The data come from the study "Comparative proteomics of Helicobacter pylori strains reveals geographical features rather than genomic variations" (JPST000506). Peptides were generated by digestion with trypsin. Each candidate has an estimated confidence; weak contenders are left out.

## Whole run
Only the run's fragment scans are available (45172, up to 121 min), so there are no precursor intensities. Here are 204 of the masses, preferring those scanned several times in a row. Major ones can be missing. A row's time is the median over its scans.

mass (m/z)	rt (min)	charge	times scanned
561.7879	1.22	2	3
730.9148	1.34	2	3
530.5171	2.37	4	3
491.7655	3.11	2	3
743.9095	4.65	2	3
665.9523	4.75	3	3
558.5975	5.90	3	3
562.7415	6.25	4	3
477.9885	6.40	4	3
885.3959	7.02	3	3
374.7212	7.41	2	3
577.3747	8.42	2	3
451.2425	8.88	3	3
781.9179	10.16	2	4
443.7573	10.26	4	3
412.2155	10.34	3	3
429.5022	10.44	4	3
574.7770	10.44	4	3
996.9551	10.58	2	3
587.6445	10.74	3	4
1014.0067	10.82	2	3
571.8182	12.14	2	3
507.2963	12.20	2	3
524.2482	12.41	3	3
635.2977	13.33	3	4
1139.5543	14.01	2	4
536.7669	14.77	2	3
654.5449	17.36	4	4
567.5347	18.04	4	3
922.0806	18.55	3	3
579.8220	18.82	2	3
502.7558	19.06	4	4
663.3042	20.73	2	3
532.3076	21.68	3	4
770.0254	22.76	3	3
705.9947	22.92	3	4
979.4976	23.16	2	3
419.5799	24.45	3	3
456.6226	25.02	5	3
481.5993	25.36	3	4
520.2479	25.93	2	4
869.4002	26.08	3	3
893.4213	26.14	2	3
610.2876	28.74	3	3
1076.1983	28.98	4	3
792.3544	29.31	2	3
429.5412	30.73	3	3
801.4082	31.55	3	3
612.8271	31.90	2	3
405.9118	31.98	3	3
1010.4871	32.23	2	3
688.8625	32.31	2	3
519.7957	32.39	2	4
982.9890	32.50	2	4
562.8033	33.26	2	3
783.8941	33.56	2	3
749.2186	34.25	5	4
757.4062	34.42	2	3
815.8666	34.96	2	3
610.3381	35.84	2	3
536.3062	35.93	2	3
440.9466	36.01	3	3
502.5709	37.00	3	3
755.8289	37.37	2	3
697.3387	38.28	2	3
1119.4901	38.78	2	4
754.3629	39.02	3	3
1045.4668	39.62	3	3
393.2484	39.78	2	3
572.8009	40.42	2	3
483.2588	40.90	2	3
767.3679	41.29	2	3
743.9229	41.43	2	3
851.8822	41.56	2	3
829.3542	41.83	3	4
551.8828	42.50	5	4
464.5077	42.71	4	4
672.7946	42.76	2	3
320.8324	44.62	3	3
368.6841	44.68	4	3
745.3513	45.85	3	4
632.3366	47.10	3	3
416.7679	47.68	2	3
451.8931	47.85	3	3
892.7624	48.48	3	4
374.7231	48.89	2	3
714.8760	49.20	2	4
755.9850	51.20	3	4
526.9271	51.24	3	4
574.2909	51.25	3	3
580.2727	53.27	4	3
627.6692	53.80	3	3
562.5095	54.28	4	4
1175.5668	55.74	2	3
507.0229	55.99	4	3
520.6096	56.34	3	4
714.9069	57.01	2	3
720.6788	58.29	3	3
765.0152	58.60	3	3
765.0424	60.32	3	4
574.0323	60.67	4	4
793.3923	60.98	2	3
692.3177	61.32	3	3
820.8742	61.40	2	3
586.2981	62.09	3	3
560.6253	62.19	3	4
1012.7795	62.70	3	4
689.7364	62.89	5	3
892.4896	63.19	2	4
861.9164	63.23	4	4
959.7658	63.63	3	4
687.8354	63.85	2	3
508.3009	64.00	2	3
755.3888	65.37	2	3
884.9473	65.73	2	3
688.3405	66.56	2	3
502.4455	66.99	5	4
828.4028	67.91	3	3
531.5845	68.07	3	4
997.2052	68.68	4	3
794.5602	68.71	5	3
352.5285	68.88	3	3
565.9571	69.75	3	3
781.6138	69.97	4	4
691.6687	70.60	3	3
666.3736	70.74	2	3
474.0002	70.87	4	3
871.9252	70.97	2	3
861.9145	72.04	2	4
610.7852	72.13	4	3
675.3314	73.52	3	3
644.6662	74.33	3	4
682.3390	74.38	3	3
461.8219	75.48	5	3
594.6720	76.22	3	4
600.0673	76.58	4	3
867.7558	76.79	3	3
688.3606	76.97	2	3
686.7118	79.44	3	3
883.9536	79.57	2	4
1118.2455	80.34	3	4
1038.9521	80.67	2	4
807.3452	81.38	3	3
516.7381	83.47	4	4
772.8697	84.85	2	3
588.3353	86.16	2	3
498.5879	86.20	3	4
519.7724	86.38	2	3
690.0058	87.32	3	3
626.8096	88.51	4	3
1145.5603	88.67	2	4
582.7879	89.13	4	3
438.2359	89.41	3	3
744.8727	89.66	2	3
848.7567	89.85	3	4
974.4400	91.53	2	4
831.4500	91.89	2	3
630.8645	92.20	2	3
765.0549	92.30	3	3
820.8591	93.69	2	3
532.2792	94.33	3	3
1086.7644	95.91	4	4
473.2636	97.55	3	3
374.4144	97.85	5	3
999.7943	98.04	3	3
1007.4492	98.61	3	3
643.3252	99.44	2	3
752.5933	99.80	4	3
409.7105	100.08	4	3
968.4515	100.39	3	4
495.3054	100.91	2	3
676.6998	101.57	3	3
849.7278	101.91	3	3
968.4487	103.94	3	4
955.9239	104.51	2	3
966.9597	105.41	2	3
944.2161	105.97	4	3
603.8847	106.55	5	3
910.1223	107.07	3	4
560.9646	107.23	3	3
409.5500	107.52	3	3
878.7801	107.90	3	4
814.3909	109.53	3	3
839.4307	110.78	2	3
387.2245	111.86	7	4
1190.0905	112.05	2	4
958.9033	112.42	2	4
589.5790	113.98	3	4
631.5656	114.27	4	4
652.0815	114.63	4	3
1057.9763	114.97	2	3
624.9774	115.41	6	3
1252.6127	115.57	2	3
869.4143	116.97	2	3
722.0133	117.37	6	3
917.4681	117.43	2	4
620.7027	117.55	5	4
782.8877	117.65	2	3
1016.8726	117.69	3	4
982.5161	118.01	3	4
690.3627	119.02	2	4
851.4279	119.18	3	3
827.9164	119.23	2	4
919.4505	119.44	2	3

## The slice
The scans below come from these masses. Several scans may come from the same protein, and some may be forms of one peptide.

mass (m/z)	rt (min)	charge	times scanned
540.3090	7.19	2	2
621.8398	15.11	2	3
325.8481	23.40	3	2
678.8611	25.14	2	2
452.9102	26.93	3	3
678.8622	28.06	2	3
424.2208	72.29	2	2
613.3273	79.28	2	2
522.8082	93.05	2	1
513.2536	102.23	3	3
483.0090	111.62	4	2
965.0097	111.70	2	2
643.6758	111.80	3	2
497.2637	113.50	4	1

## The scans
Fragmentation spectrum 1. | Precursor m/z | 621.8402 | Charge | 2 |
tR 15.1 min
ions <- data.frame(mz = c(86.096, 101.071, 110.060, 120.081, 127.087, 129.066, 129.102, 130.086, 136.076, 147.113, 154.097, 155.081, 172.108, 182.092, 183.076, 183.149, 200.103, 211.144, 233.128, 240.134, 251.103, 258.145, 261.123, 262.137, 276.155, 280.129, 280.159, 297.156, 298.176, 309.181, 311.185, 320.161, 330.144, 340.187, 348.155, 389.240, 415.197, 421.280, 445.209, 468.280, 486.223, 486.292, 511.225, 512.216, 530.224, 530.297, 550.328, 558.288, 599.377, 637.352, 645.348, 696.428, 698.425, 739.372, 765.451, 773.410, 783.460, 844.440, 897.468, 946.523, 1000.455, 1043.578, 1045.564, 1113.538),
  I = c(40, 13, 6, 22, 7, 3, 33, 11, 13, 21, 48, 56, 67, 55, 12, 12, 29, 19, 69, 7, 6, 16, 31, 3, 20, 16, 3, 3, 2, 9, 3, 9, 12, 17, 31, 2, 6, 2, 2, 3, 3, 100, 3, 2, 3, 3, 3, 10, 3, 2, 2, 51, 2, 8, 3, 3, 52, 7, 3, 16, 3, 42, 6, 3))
Peaks accounted for: y1 = 147.113, y2 = 276.155, y3 = 389.240, y4 = 486.292, y5 = 599.377, y6 = 696.428, y7 = 783.460, y8 = 946.523, y9 = 1043.578, b2 = 200.103, b3 = 297.156, y1-H2O = 129.102, y1-NH3 = 130.086, y2-H2O = 258.145, y4-H2O = 468.280, y7-H2O = 765.451, b2-H2O = 182.092, b2-NH3 = 183.076, b3-NH3 = 280.129, b5-NH3 = 530.224, b7-H2O = 739.372, a1 = 101.071, a2 = 172.108, internal-PL-CO = 183.149, internal-PL = 211.144, internal-PY-CO = 233.128, internal-YS = 251.103, internal-PY = 261.123, internal-SPL = 298.176, internal-PYS-H2O = 330.144, internal-PIE = 340.187, internal-PYS = 348.155, internal-PLPI = 421.280, internal-PYSP = 445.209, Imm-L/I = 86.096, Imm-Y = 136.076
Candidate: QAPYSPLPIEK
ID confidence: 0.99
Also possible: none
Protein: ATP synthase subunit alpha (atpA, P55987)

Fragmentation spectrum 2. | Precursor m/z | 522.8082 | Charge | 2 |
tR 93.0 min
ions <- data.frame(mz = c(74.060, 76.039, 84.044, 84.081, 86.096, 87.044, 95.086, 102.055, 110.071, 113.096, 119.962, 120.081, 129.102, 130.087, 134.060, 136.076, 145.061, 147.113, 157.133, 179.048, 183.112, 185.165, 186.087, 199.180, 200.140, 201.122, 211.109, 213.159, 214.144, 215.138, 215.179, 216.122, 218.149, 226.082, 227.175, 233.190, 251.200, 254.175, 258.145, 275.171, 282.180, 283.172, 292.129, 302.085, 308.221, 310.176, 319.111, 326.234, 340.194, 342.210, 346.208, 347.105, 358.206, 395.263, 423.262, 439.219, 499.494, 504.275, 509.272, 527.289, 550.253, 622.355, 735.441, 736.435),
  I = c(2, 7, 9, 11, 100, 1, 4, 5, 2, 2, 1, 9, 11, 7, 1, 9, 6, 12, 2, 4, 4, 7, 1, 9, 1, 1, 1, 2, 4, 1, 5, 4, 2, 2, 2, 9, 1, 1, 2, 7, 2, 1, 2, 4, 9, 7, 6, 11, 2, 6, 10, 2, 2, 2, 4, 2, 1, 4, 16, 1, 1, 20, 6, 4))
Peaks accounted for: y1 = 147.113, y2 = 218.149, y3 = 275.171, y4 = 346.208, y5 = 509.272, y6 = 622.355, y7 = 735.441, b2 = 211.109, b3 = 310.176, b4 = 423.262, y1-H2O = 129.102, y1-NH3 = 130.087, y2-H2O = 200.140, y2-NH3 = 201.122, y3-NH3 = 258.145, a1 = 84.044, a2 = 183.112, a3 = 282.180, a4 = 395.263, internal-VI-CO = 185.165, internal-II-CO = 199.180, internal-VI = 213.159, internal-II = 227.175, internal-YAG = 292.129, Imm-K-NH3 = 84.081, Imm-L/I = 86.096, Imm-Y = 136.076
Candidate: [Gln->pyro-Glu]-QVVIIYAGAK
ID confidence: 0.99
Also possible: none
Protein: ATP synthase subunit alpha (atpA, P55987)

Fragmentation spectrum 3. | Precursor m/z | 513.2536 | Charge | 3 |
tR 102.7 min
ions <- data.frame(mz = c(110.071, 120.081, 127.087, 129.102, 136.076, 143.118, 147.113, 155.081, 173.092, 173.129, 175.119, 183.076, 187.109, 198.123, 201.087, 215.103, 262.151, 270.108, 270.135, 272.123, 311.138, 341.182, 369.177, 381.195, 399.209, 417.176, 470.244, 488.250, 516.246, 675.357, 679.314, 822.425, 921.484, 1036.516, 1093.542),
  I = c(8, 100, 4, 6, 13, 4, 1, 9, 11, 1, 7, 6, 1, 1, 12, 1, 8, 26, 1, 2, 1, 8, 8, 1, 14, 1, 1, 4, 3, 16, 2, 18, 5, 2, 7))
Peaks accounted for: y1 = 175.119, y2 = 262.151, y3 = 399.209, y5 = 675.357, y6 = 822.425, y8 = 1036.516, y9 = 1093.542, b2 = 201.087, y3-H2O = 381.195, b2-H2O = 183.076, a2 = 173.092, internal-PG-CO = 127.087, internal-PG = 155.081, internal-DV-CO = 187.109, internal-DV = 215.103, internal-PGD = 270.108, internal-GDV = 272.123, internal-FY = 311.138, internal-PGDV = 369.177, internal-FPGD = 417.176, internal-PGDVF = 516.246, Imm-H = 110.071, Imm-F = 120.081, Imm-Y = 136.076
Candidate: EAFPGDVFYIHSR
ID confidence: 0.99
Also possible: none
Protein: ATP synthase subunit alpha (atpA, P55987)

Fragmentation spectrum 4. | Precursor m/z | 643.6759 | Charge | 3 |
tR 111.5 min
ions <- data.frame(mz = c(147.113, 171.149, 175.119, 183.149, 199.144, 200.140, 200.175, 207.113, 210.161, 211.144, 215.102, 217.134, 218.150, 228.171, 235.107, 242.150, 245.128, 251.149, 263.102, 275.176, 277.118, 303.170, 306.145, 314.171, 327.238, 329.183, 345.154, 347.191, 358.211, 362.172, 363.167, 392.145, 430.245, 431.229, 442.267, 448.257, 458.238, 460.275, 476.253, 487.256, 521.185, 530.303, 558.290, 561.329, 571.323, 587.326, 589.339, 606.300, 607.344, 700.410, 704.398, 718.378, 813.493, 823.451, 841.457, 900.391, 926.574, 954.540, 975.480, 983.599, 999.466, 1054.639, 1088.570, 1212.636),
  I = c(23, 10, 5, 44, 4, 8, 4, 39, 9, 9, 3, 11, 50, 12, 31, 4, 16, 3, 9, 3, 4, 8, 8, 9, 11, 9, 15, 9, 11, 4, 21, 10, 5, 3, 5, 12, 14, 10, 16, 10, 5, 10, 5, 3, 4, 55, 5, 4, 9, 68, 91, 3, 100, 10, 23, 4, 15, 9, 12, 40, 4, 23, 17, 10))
Peaks accounted for: y1 = 147.113, y2 = 218.150, y3 = 347.191, y4 = 460.275, y5 = 607.344, y6 = 704.398, y7 = 841.457, y8 = 954.540, b2 = 228.171, b3 = 327.238, b4 = 442.267, b5 = 589.339, b6 = 718.378, b8 = 975.480, b9 = 1088.570, y2-H2O = 200.140, y3-H2O = 329.183, y7-H2O = 823.451, b2-H2O = 210.161, b2-NH3 = 211.144, b5-H2O = 571.323, a2 = 200.175, internal-VVD = 314.171, internal-PFL = 358.211, internal-VDF = 362.172, internal-DFE = 392.145, internal-PFLE = 487.256, internal-DFEE = 521.185, internal-PFLEA = 558.290
Candidate: KVVDFEEQLHPFLEAK
ID confidence: 0.99
Also possible: none
Protein: ATP synthase subunit alpha (atpA, P55987)

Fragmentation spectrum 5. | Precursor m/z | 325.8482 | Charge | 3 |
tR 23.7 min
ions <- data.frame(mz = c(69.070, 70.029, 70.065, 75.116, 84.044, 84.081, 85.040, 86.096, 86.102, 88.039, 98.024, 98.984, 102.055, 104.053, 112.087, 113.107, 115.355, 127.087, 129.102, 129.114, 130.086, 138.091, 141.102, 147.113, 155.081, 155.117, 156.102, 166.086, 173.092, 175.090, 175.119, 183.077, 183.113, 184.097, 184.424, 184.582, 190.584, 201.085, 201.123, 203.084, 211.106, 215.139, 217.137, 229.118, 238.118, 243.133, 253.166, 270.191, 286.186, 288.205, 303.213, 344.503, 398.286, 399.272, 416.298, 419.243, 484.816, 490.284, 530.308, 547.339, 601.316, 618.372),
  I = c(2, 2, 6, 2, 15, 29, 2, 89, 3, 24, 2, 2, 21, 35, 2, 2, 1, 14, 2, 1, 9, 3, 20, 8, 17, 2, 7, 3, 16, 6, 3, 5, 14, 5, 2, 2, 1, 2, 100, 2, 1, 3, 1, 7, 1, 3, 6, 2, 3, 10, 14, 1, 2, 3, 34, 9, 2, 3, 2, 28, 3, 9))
Peaks accounted for: y1 = 147.113, y2 = 303.213, y3 = 416.298, y4 = 547.339, y5 = 618.372, b2 = 229.118, y1-H2O = 129.102, y1-NH3 = 130.086, y2-NH3 = 286.186, y3-H2O = 398.286, y3-NH3 = 399.272, y4-NH3 = 530.308, b2-H2O = 211.106, a1 = 88.039, a2 = 201.123, internal-EA-CO = 173.092, internal-AM-CO = 175.090, internal-EA-H2O = 183.077, internal-EA = 201.085, internal-AM = 203.084, internal-LE-CO = 215.139, internal-LE = 243.133, internal-LR = 270.191, Imm-E-H2O = 84.044, Imm-K-NH3 = 84.081, Imm-L/I = 86.096, Imm-E = 102.055, Imm-M = 104.053, Imm-R-NH3 = 112.087, Imm-R = 129.114
Candidate: DLEAMLRK
ID confidence: 0.99
Also possible: none
Protein: ATP synthase subunit alpha (atpA, P55987)

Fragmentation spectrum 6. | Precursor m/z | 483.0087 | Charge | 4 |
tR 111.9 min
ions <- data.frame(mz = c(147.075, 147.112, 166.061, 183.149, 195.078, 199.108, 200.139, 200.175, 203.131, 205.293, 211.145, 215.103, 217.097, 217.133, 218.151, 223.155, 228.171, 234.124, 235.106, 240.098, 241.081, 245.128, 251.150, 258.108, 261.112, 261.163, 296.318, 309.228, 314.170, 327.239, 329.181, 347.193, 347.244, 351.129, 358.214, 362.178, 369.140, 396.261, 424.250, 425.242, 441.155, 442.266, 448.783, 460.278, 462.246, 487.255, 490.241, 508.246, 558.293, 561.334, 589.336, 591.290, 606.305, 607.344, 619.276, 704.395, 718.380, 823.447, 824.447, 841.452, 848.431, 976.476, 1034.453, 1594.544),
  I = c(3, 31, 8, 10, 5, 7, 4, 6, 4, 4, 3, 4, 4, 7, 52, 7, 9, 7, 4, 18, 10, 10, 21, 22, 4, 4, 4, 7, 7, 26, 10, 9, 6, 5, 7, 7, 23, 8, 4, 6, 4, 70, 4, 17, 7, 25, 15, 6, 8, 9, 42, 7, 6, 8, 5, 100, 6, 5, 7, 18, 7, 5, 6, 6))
Same neutral mass as scan 4, in a different charge state and at about the same time. Recurring here: scan 4's b6, y1, y2, y3, y4, y5, y6 and y7.
Peaks accounted for: y1 = 147.112, y2 = 218.151, y3 = 347.193, y4 = 460.278, y5 = 607.344, y6 = 704.395, y7 = 841.452, b2 = 228.171, b3 = 327.239, b4 = 442.266, b5 = 589.336, b6 = 718.380, y2-H2O = 200.139, y3-H2O = 329.181, y7-H2O = 823.447, b2-NH3 = 211.145, b3-H2O = 309.228, b4-H2O = 424.250, b4-NH3 = 425.242, a2 = 200.175, internal-VD = 215.103, internal-PF-CO = 217.133, internal-LH-CO = 223.155, internal-EQ-H2O = 240.098, internal-PF = 245.128, internal-LH = 251.150, internal-EQ = 258.108, internal-VVD = 314.170, internal-PFL = 358.214, internal-PFLE = 487.255, internal-PFLEA = 558.293
Candidate: KVVDFEEQLHPFLEAK
ID confidence: 0.99
Also possible: none
Protein: ATP synthase subunit alpha (atpA, P55987)

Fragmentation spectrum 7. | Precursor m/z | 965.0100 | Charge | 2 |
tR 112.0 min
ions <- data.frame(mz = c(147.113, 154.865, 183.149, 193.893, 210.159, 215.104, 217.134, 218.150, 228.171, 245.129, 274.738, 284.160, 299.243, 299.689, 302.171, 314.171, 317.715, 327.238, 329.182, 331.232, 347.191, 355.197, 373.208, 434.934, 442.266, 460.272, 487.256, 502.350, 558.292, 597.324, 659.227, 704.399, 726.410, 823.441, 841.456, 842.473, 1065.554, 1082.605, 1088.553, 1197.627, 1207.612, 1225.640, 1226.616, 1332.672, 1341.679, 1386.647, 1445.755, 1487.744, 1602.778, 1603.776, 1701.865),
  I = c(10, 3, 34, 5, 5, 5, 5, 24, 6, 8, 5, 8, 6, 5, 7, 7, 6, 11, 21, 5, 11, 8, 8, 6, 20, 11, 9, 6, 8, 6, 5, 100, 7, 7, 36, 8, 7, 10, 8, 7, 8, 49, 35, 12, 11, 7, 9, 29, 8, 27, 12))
Same neutral mass as scan 6, in a different charge state and at about the same time. Recurring here: scan 6's b3, b4, y1, y2, y3, y4, y6 and y7.
Peaks accounted for: y1 = 147.113, y2 = 218.150, y3 = 347.191, y4 = 460.272, y6 = 704.399, y7 = 841.456, y9 = 1082.605, y12 = 1487.744, y13 = 1602.778, y14 = 1701.865, b2 = 228.171, b3 = 327.238, b4 = 442.266, b9 = 1088.553, b10 = 1225.640, y3-H2O = 329.182, y7-H2O = 823.441, y9-NH3 = 1065.554, y10-H2O(2+) = 597.324, b2-H2O = 210.159, b10-H2O = 1207.612, a3 = 299.243, a10 = 1197.627, internal-VD = 215.104, internal-PF-CO = 217.134, internal-PF = 245.129, internal-VVD = 314.171, internal-PFLE = 487.256, internal-PFLEA = 558.292
Candidate: KVVDFEEQLHPFLEAK
ID confidence: 0.99
Also possible: none
Protein: ATP synthase subunit alpha (atpA, P55987)

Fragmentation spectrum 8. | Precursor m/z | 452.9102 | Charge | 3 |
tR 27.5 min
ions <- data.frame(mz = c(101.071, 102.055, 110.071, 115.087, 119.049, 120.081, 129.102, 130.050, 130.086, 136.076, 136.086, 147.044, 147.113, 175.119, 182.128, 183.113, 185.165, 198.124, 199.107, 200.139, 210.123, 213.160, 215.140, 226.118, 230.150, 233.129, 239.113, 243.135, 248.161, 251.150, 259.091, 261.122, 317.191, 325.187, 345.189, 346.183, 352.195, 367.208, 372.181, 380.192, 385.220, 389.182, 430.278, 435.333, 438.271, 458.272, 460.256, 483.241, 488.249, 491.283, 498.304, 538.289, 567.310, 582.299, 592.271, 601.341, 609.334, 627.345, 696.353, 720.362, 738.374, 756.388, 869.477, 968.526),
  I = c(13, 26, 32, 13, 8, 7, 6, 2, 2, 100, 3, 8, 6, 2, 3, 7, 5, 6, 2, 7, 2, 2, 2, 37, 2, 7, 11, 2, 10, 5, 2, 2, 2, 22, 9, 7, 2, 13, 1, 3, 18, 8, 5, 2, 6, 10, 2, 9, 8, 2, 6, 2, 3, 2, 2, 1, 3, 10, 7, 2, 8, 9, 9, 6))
Peaks accounted for: y1 = 147.113, y2 = 248.161, y3 = 385.220, y4 = 498.304, y5 = 627.345, y6 = 756.388, y7 = 869.477, b2 = 261.122, b3 = 389.182, b4 = 488.249, b5 = 601.341, y1-H2O = 129.102, y1-NH3 = 130.086, y2-H2O = 230.150, y3-H2O = 367.208, y5-H2O = 609.334, y6-H2O = 738.374, a2 = 233.129, a4 = 460.256, internal-VL-CO = 185.165, internal-PQ-CO = 198.124, internal-VL = 213.160, internal-LE-CO = 215.140, internal-PQ = 226.118, internal-HT = 239.113, internal-LE = 243.135, internal-IH = 251.150, internal-EE = 259.091, internal-PQV = 325.187, internal-IHT = 352.195, internal-EIH = 380.192, internal-PQVL = 438.271, internal-PQVLE = 567.310, internal-PQVLEE = 696.353, Imm-Q = 101.071, Imm-E = 102.055, Imm-H = 110.071, Imm-Y = 136.076
Candidate: YPQVLEEIHTK
ID confidence: 0.99
Also possible: none
Protein: ATP synthase subunit alpha (atpA, P55987)

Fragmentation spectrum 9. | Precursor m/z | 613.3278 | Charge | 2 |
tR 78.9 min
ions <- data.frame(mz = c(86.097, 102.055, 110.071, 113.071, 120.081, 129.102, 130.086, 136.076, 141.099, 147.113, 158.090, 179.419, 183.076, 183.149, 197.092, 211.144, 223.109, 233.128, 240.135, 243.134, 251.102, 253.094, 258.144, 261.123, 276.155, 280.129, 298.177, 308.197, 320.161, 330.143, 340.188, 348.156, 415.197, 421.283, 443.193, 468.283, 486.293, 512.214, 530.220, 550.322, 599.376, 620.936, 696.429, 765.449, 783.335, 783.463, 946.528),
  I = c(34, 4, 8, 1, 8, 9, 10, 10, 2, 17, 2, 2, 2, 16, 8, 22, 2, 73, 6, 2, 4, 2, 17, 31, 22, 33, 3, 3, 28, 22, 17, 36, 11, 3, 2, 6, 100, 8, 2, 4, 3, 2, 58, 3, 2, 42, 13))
Against scan 1, this peptide measures about 17.02 Da lighter. Shared peaks include scan 1's y1, y2, y4, y5, y6, y7 and y8. Shifted by that mass: scan 1's b2 to 183.076, b3 to 280.129.
Peaks accounted for: y1 = 147.113, y2 = 276.155, y4 = 486.293, y5 = 599.376, y6 = 696.429, y7 = 783.463, y8 = 946.528, b2 = 183.076, b3 = 280.129, b4 = 443.193, b5 = 530.220, y1-H2O = 129.102, y1-NH3 = 130.086, y2-H2O = 258.144, y4-H2O = 468.283, y7-H2O = 765.449, b5-H2O = 512.214, a4 = 415.197, internal-PL-CO = 183.149, internal-PL = 211.144, internal-YS-CO = 223.109, internal-PY-CO = 233.128, internal-IE = 243.134, internal-YS = 251.102, internal-PY = 261.123, internal-SPL = 298.177, internal-PLP = 308.197, internal-PYS-H2O = 330.143, internal-PIE = 340.188, internal-PYS = 348.156, internal-PLPI = 421.283, internal-PLPIE = 550.322, Imm-L/I = 86.097, Imm-E = 102.055, Imm-Y = 136.076
Candidate: [Gln->pyro-Glu]-QAPYSPLPIEK
ID confidence: 0.99
Also possible: none
Protein: ATP synthase subunit alpha (atpA, P55987)

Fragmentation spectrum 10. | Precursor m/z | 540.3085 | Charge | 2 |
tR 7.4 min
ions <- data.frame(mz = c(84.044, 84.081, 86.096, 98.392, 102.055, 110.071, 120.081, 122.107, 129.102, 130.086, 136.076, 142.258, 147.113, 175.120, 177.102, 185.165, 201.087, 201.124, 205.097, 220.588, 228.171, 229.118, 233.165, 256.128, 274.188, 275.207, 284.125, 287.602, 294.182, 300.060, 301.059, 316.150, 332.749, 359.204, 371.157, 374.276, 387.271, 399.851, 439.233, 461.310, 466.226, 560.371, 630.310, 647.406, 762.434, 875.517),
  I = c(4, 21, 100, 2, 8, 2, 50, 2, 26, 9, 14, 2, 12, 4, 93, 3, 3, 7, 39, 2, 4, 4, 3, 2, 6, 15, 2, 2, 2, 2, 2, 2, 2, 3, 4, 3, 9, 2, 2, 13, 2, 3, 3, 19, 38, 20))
Peaks accounted for: y1 = 147.113, y2 = 275.207, y3 = 374.276, y4 = 461.310, y5 = 560.371, y6 = 647.406, y7 = 762.434, y8 = 875.517, b2 = 205.097, y1-H2O = 129.102, y1-NH3 = 130.086, a2 = 177.102, internal-LD-CO = 201.124, internal-VK = 228.171, internal-LD = 229.118, internal-LDS = 316.150, Imm-K-NH3 = 84.081, Imm-L/I = 86.096, Imm-F = 120.081
Candidate: GFLDSVSVKK
ID confidence: 0.99
Also possible: none
Protein: ATP synthase subunit alpha (atpA, P55987)

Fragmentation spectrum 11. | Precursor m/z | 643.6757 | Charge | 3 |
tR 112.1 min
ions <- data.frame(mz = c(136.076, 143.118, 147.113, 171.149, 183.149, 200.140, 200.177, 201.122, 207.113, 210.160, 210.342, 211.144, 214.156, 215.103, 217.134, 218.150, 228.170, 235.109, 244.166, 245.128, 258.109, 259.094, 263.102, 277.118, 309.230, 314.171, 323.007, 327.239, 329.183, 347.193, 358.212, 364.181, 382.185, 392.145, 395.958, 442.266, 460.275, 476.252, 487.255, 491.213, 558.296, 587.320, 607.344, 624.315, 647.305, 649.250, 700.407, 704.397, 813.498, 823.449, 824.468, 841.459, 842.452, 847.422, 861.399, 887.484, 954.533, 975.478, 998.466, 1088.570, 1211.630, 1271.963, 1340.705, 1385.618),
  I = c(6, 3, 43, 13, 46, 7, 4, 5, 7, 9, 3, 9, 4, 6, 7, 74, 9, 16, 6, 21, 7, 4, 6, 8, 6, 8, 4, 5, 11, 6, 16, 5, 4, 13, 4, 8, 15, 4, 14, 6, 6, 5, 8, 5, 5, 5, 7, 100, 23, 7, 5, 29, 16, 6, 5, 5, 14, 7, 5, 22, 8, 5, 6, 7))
The same neutral mass as scan 7, in a different charge state and at about the same time. Recurring here: that scan's b4, b9, y1, y2, y3, y4, y6 and y7.
Peaks accounted for: y1 = 147.113, y2 = 218.150, y3 = 347.193, y4 = 460.275, y5 = 607.344, y6 = 704.397, y7 = 841.459, y8 = 954.533, y10 = 1211.630, b2 = 228.170, b3 = 327.239, b4 = 442.266, b7 = 847.422, b8 = 975.478, b9 = 1088.570, y2-H2O = 200.140, y2-NH3 = 201.122, y3-H2O = 329.183, y7-H2O = 823.449, b2-H2O = 210.160, b2-NH3 = 211.144, b3-H2O = 309.230, a2 = 200.177, internal-VD = 215.103, internal-PF-CO = 217.134, internal-DF-CO = 235.109, internal-PF = 245.128, internal-EQ = 258.109, internal-EE = 259.094, internal-DF = 263.102, internal-FE = 277.118, internal-VVD = 314.171, internal-PFL = 358.212, internal-HPF = 382.185, internal-DFE = 392.145, internal-PFLE = 487.255, internal-VDFE = 491.213, internal-PFLEA = 558.296
Candidate: KVVDFEEQLHPFLEAK
ID confidence: 0.99
Also possible: none
Protein: ATP synthase subunit alpha (atpA, P55987)

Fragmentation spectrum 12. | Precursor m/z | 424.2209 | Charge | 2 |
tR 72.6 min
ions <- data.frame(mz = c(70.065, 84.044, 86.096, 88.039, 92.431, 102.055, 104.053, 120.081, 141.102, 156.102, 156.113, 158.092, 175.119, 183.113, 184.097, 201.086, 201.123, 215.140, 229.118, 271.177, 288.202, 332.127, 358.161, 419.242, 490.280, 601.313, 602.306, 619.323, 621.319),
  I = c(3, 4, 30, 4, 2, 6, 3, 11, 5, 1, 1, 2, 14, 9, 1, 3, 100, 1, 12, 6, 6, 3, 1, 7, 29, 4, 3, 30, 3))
Compared with scan 5, this peptide measures about 128.10 Da lighter. Shared peaks include that scan's b2. Moved by the same mass: scan 5's y2 to 175.119 (y1 here), y3 to 288.202 (y2 here), y4 to 419.242 (y3 here), y5 to 490.280 (y4 here).
Peaks accounted for: y1 = 175.119, y2 = 288.202, y3 = 419.242, y4 = 490.280, y5 = 619.323, b2 = 229.118, b3 = 358.161, y1-NH3 = 158.092, y2-NH3 = 271.177, y5-H2O = 601.313, a1 = 88.039, a2 = 201.123, internal-EA = 201.086, internal-EAM = 332.127, Imm-E-H2O = 84.044, Imm-L/I = 86.096, Imm-E = 102.055, Imm-M = 104.053
Candidate: DLEAMLR
ID confidence: 0.99
Also possible: none
Protein: ATP synthase subunit alpha (atpA, P55987)

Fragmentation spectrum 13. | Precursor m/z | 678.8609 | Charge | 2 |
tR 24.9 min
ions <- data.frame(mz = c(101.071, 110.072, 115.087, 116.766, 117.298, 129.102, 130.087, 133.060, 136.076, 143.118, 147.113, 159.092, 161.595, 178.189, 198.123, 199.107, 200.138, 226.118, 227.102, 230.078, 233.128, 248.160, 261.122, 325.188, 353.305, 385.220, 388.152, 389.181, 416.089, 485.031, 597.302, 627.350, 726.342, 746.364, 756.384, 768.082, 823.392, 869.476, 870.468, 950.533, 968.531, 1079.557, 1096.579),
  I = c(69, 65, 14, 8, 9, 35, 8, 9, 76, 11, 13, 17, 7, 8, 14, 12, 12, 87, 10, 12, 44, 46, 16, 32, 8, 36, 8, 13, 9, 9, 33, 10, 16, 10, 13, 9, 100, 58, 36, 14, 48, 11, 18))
Same neutral mass as scan 8, in a different charge state, but 3 min earlier. Shared peaks include scan 8's b2, b3, y1, y2, y3, y5, y6 and y7.
Peaks accounted for: y1 = 147.113, y2 = 248.160, y3 = 385.220, y5 = 627.350, y6 = 756.384, y7 = 869.476, y8 = 968.531, y9 = 1096.579, b2 = 261.122, b3 = 389.181, y1-H2O = 129.102, y1-NH3 = 130.087, y8-H2O = 950.533, y9-NH3 = 1079.557, b10-NH3(2+) = 597.302, a2 = 233.128, internal-PQ-CO = 198.123, internal-PQ = 226.118, internal-PQV = 325.188, Imm-Q = 101.071, Imm-H = 110.072, Imm-Y = 136.076
Candidate: YPQVLEEIHTK
ID confidence: 0.99
Also possible: none
Protein: ATP synthase subunit alpha (atpA, P55987)

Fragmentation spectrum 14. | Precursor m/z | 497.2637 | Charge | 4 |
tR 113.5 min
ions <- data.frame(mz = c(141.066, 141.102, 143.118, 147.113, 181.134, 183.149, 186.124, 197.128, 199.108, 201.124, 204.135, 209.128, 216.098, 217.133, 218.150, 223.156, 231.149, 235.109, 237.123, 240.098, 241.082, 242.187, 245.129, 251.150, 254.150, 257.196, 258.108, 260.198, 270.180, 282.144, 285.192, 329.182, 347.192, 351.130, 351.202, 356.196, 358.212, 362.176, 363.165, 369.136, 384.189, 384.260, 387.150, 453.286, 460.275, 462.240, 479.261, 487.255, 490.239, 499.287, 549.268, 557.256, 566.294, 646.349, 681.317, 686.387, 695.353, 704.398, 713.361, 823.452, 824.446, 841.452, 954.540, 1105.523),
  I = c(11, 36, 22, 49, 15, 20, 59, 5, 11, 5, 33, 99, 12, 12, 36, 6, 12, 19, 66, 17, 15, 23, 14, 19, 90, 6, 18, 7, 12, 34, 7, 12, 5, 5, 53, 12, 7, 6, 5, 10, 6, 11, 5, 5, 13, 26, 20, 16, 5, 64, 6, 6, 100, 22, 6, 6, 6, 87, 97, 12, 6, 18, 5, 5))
Relative to scan 4, the neutral mass is about 57.02 Da heavier. Recurring here: that scan's y1, y2, y3, y4, y6, y7 and y8. Shifted by that mass: scan 4's b2 to 285.192, b3 to 384.260, b4 to 499.287.
Peaks accounted for: y1 = 147.113, y2 = 218.150, y3 = 347.192, y4 = 460.275, y6 = 704.398, y7 = 841.452, y8 = 954.540, b1 = 186.124, b2 = 285.192, b3 = 384.260, b4 = 499.287, y2-NH3 = 201.124, y3-H2O = 329.182, y6-H2O = 686.387, y7-H2O = 823.452, a2 = 257.196, internal-PFL = 358.212, internal-EEQ = 387.150, internal-PFLE = 487.255
Candidate: [Carbamidomethyl]-KVVDFEEQLHPFLEAK
ID confidence: 0.85
Also possible: none
Protein: ATP synthase subunit alpha (atpA, P55987)

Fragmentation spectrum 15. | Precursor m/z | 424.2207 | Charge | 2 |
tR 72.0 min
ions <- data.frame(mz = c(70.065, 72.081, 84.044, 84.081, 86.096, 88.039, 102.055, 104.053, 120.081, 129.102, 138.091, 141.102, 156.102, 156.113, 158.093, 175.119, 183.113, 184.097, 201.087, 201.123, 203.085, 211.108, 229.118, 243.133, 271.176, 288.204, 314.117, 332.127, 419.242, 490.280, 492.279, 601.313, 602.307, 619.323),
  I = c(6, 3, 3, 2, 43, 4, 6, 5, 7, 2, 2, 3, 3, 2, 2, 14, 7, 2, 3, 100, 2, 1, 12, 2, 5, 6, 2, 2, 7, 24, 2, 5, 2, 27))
The same precursor as scan 12. The peaks in common include that scan's b2, y1, y2, y3, y4 and y5.
Peaks accounted for: y1 = 175.119, y2 = 288.204, y3 = 419.242, y4 = 490.280, y5 = 619.323, b2 = 229.118, y1-NH3 = 158.093, y2-NH3 = 271.176, y5-H2O = 601.313, b2-H2O = 211.108, a1 = 88.039, a2 = 201.123, internal-EA = 201.087, internal-AM = 203.085, internal-LE = 243.133, internal-EAM-H2O = 314.117, internal-EAM = 332.127, Imm-E-H2O = 84.044, Imm-L/I = 86.096, Imm-E = 102.055, Imm-M = 104.053
Candidate: DLEAMLR
ID confidence: 0.99
Also possible: none
Protein: ATP synthase subunit alpha (atpA, P55987)

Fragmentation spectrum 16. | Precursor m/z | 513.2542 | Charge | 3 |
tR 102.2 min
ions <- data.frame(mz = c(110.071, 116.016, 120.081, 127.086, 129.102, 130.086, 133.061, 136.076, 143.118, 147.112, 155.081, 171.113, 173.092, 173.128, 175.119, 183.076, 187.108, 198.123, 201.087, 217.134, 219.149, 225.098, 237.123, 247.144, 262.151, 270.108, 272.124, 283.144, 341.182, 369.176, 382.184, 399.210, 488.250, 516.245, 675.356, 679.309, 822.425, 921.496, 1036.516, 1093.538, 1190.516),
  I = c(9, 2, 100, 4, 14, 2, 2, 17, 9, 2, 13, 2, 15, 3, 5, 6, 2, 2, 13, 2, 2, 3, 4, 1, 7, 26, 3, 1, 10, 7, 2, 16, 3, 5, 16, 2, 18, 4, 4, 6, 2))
The same precursor as scan 3. The peaks in common include scan 3's b2, y1, y2, y3, y5, y6, y8 and y9.
Peaks accounted for: y1 = 175.119, y2 = 262.151, y3 = 399.210, y5 = 675.356, y6 = 822.425, y7 = 921.496, y8 = 1036.516, y9 = 1093.538, b2 = 201.087, y3-NH3 = 382.184, b2-H2O = 183.076, a2 = 173.092, internal-PG-CO = 127.086, internal-PG = 155.081, internal-VF-CO = 219.149, internal-HS = 225.098, internal-VF = 247.144, internal-PGD = 270.108, internal-GDV = 272.124, internal-PGDV = 369.176, internal-PGDVF = 516.245, internal-PGDVFY = 679.309, Imm-H = 110.071, Imm-F = 120.081, Imm-Y = 136.076
Candidate: EAFPGDVFYIHSR
ID confidence: 0.99
Also possible: none
Protein: ATP synthase subunit alpha (atpA, P55987)

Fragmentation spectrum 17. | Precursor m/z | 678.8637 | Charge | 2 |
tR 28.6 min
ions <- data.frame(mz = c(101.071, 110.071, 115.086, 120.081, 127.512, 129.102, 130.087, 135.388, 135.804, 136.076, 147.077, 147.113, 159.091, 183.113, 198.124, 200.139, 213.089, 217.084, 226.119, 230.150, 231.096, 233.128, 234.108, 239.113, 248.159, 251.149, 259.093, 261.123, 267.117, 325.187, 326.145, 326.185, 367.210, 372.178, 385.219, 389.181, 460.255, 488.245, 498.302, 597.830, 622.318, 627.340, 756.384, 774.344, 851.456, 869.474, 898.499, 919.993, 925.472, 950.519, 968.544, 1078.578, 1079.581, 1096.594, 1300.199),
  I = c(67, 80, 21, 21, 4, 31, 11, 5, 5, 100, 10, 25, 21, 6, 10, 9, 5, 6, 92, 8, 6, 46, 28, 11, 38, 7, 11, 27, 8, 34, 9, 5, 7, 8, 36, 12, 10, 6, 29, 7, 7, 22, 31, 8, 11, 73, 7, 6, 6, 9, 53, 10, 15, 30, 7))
The same neutral mass as scan 8, at another charge. The peaks in common include that scan's b4, y1, y2, y3, y4, y5, y6 and y7.
Peaks accounted for: y1 = 147.113, y2 = 248.159, y3 = 385.219, y4 = 498.302, y5 = 627.340, y6 = 756.384, y7 = 869.474, y8 = 968.544, y9 = 1096.594, b2 = 261.123, b3 = 389.181, b4 = 488.245, y1-H2O = 129.102, y1-NH3 = 130.087, y2-H2O = 230.150, y3-H2O = 367.210, y7-H2O = 851.456, y8-H2O = 950.519, y9-H2O = 1078.578, y9-NH3 = 1079.581, a2 = 233.128, a4 = 460.255, internal-PQ-CO = 198.124, internal-PQ = 226.119, internal-EE-CO = 231.096, internal-HT = 239.113, internal-IH = 251.149, internal-EE = 259.093, internal-PQV = 325.187, internal-LEE = 372.178, Imm-Q = 101.071, Imm-H = 110.071, Imm-Y = 136.076
Candidate: YPQVLEEIHTK
ID confidence: 0.99
Also possible: none
Protein: ATP synthase subunit alpha (atpA, P55987)

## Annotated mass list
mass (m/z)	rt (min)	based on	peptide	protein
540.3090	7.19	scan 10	GFLDSVSVKK	atpA
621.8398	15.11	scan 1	QAPYSPLPIEK	atpA
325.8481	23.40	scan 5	DLEAMLRK	atpA
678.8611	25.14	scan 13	YPQVLEEIHTK	atpA
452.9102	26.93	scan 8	YPQVLEEIHTK	atpA
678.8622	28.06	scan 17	YPQVLEEIHTK	atpA
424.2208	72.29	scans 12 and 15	DLEAMLR	atpA
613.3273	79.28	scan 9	[Gln->pyro-Glu]-QAPYSPLPIEK	atpA
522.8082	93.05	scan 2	[Gln->pyro-Glu]-QVVIIYAGAK	atpA
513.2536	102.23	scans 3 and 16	EAFPGDVFYIHSR	atpA
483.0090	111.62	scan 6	KVVDFEEQLHPFLEAK	atpA
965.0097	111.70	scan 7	KVVDFEEQLHPFLEAK	atpA
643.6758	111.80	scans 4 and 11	KVVDFEEQLHPFLEAK	atpA
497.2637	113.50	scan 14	[Carbamidomethyl]-KVVDFEEQLHPFLEAK	atpA

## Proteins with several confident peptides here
- Scans 1, 2, 3, 4, 5, 6, 7, 8, 9, 10, 11, 12, 13, 14, 15, 16 and 17: 8 peptides of ATP synthase subunit alpha (atpA, P55987). These scans cover residues 285-297, 423-479 and 485-492 of its 503 residues.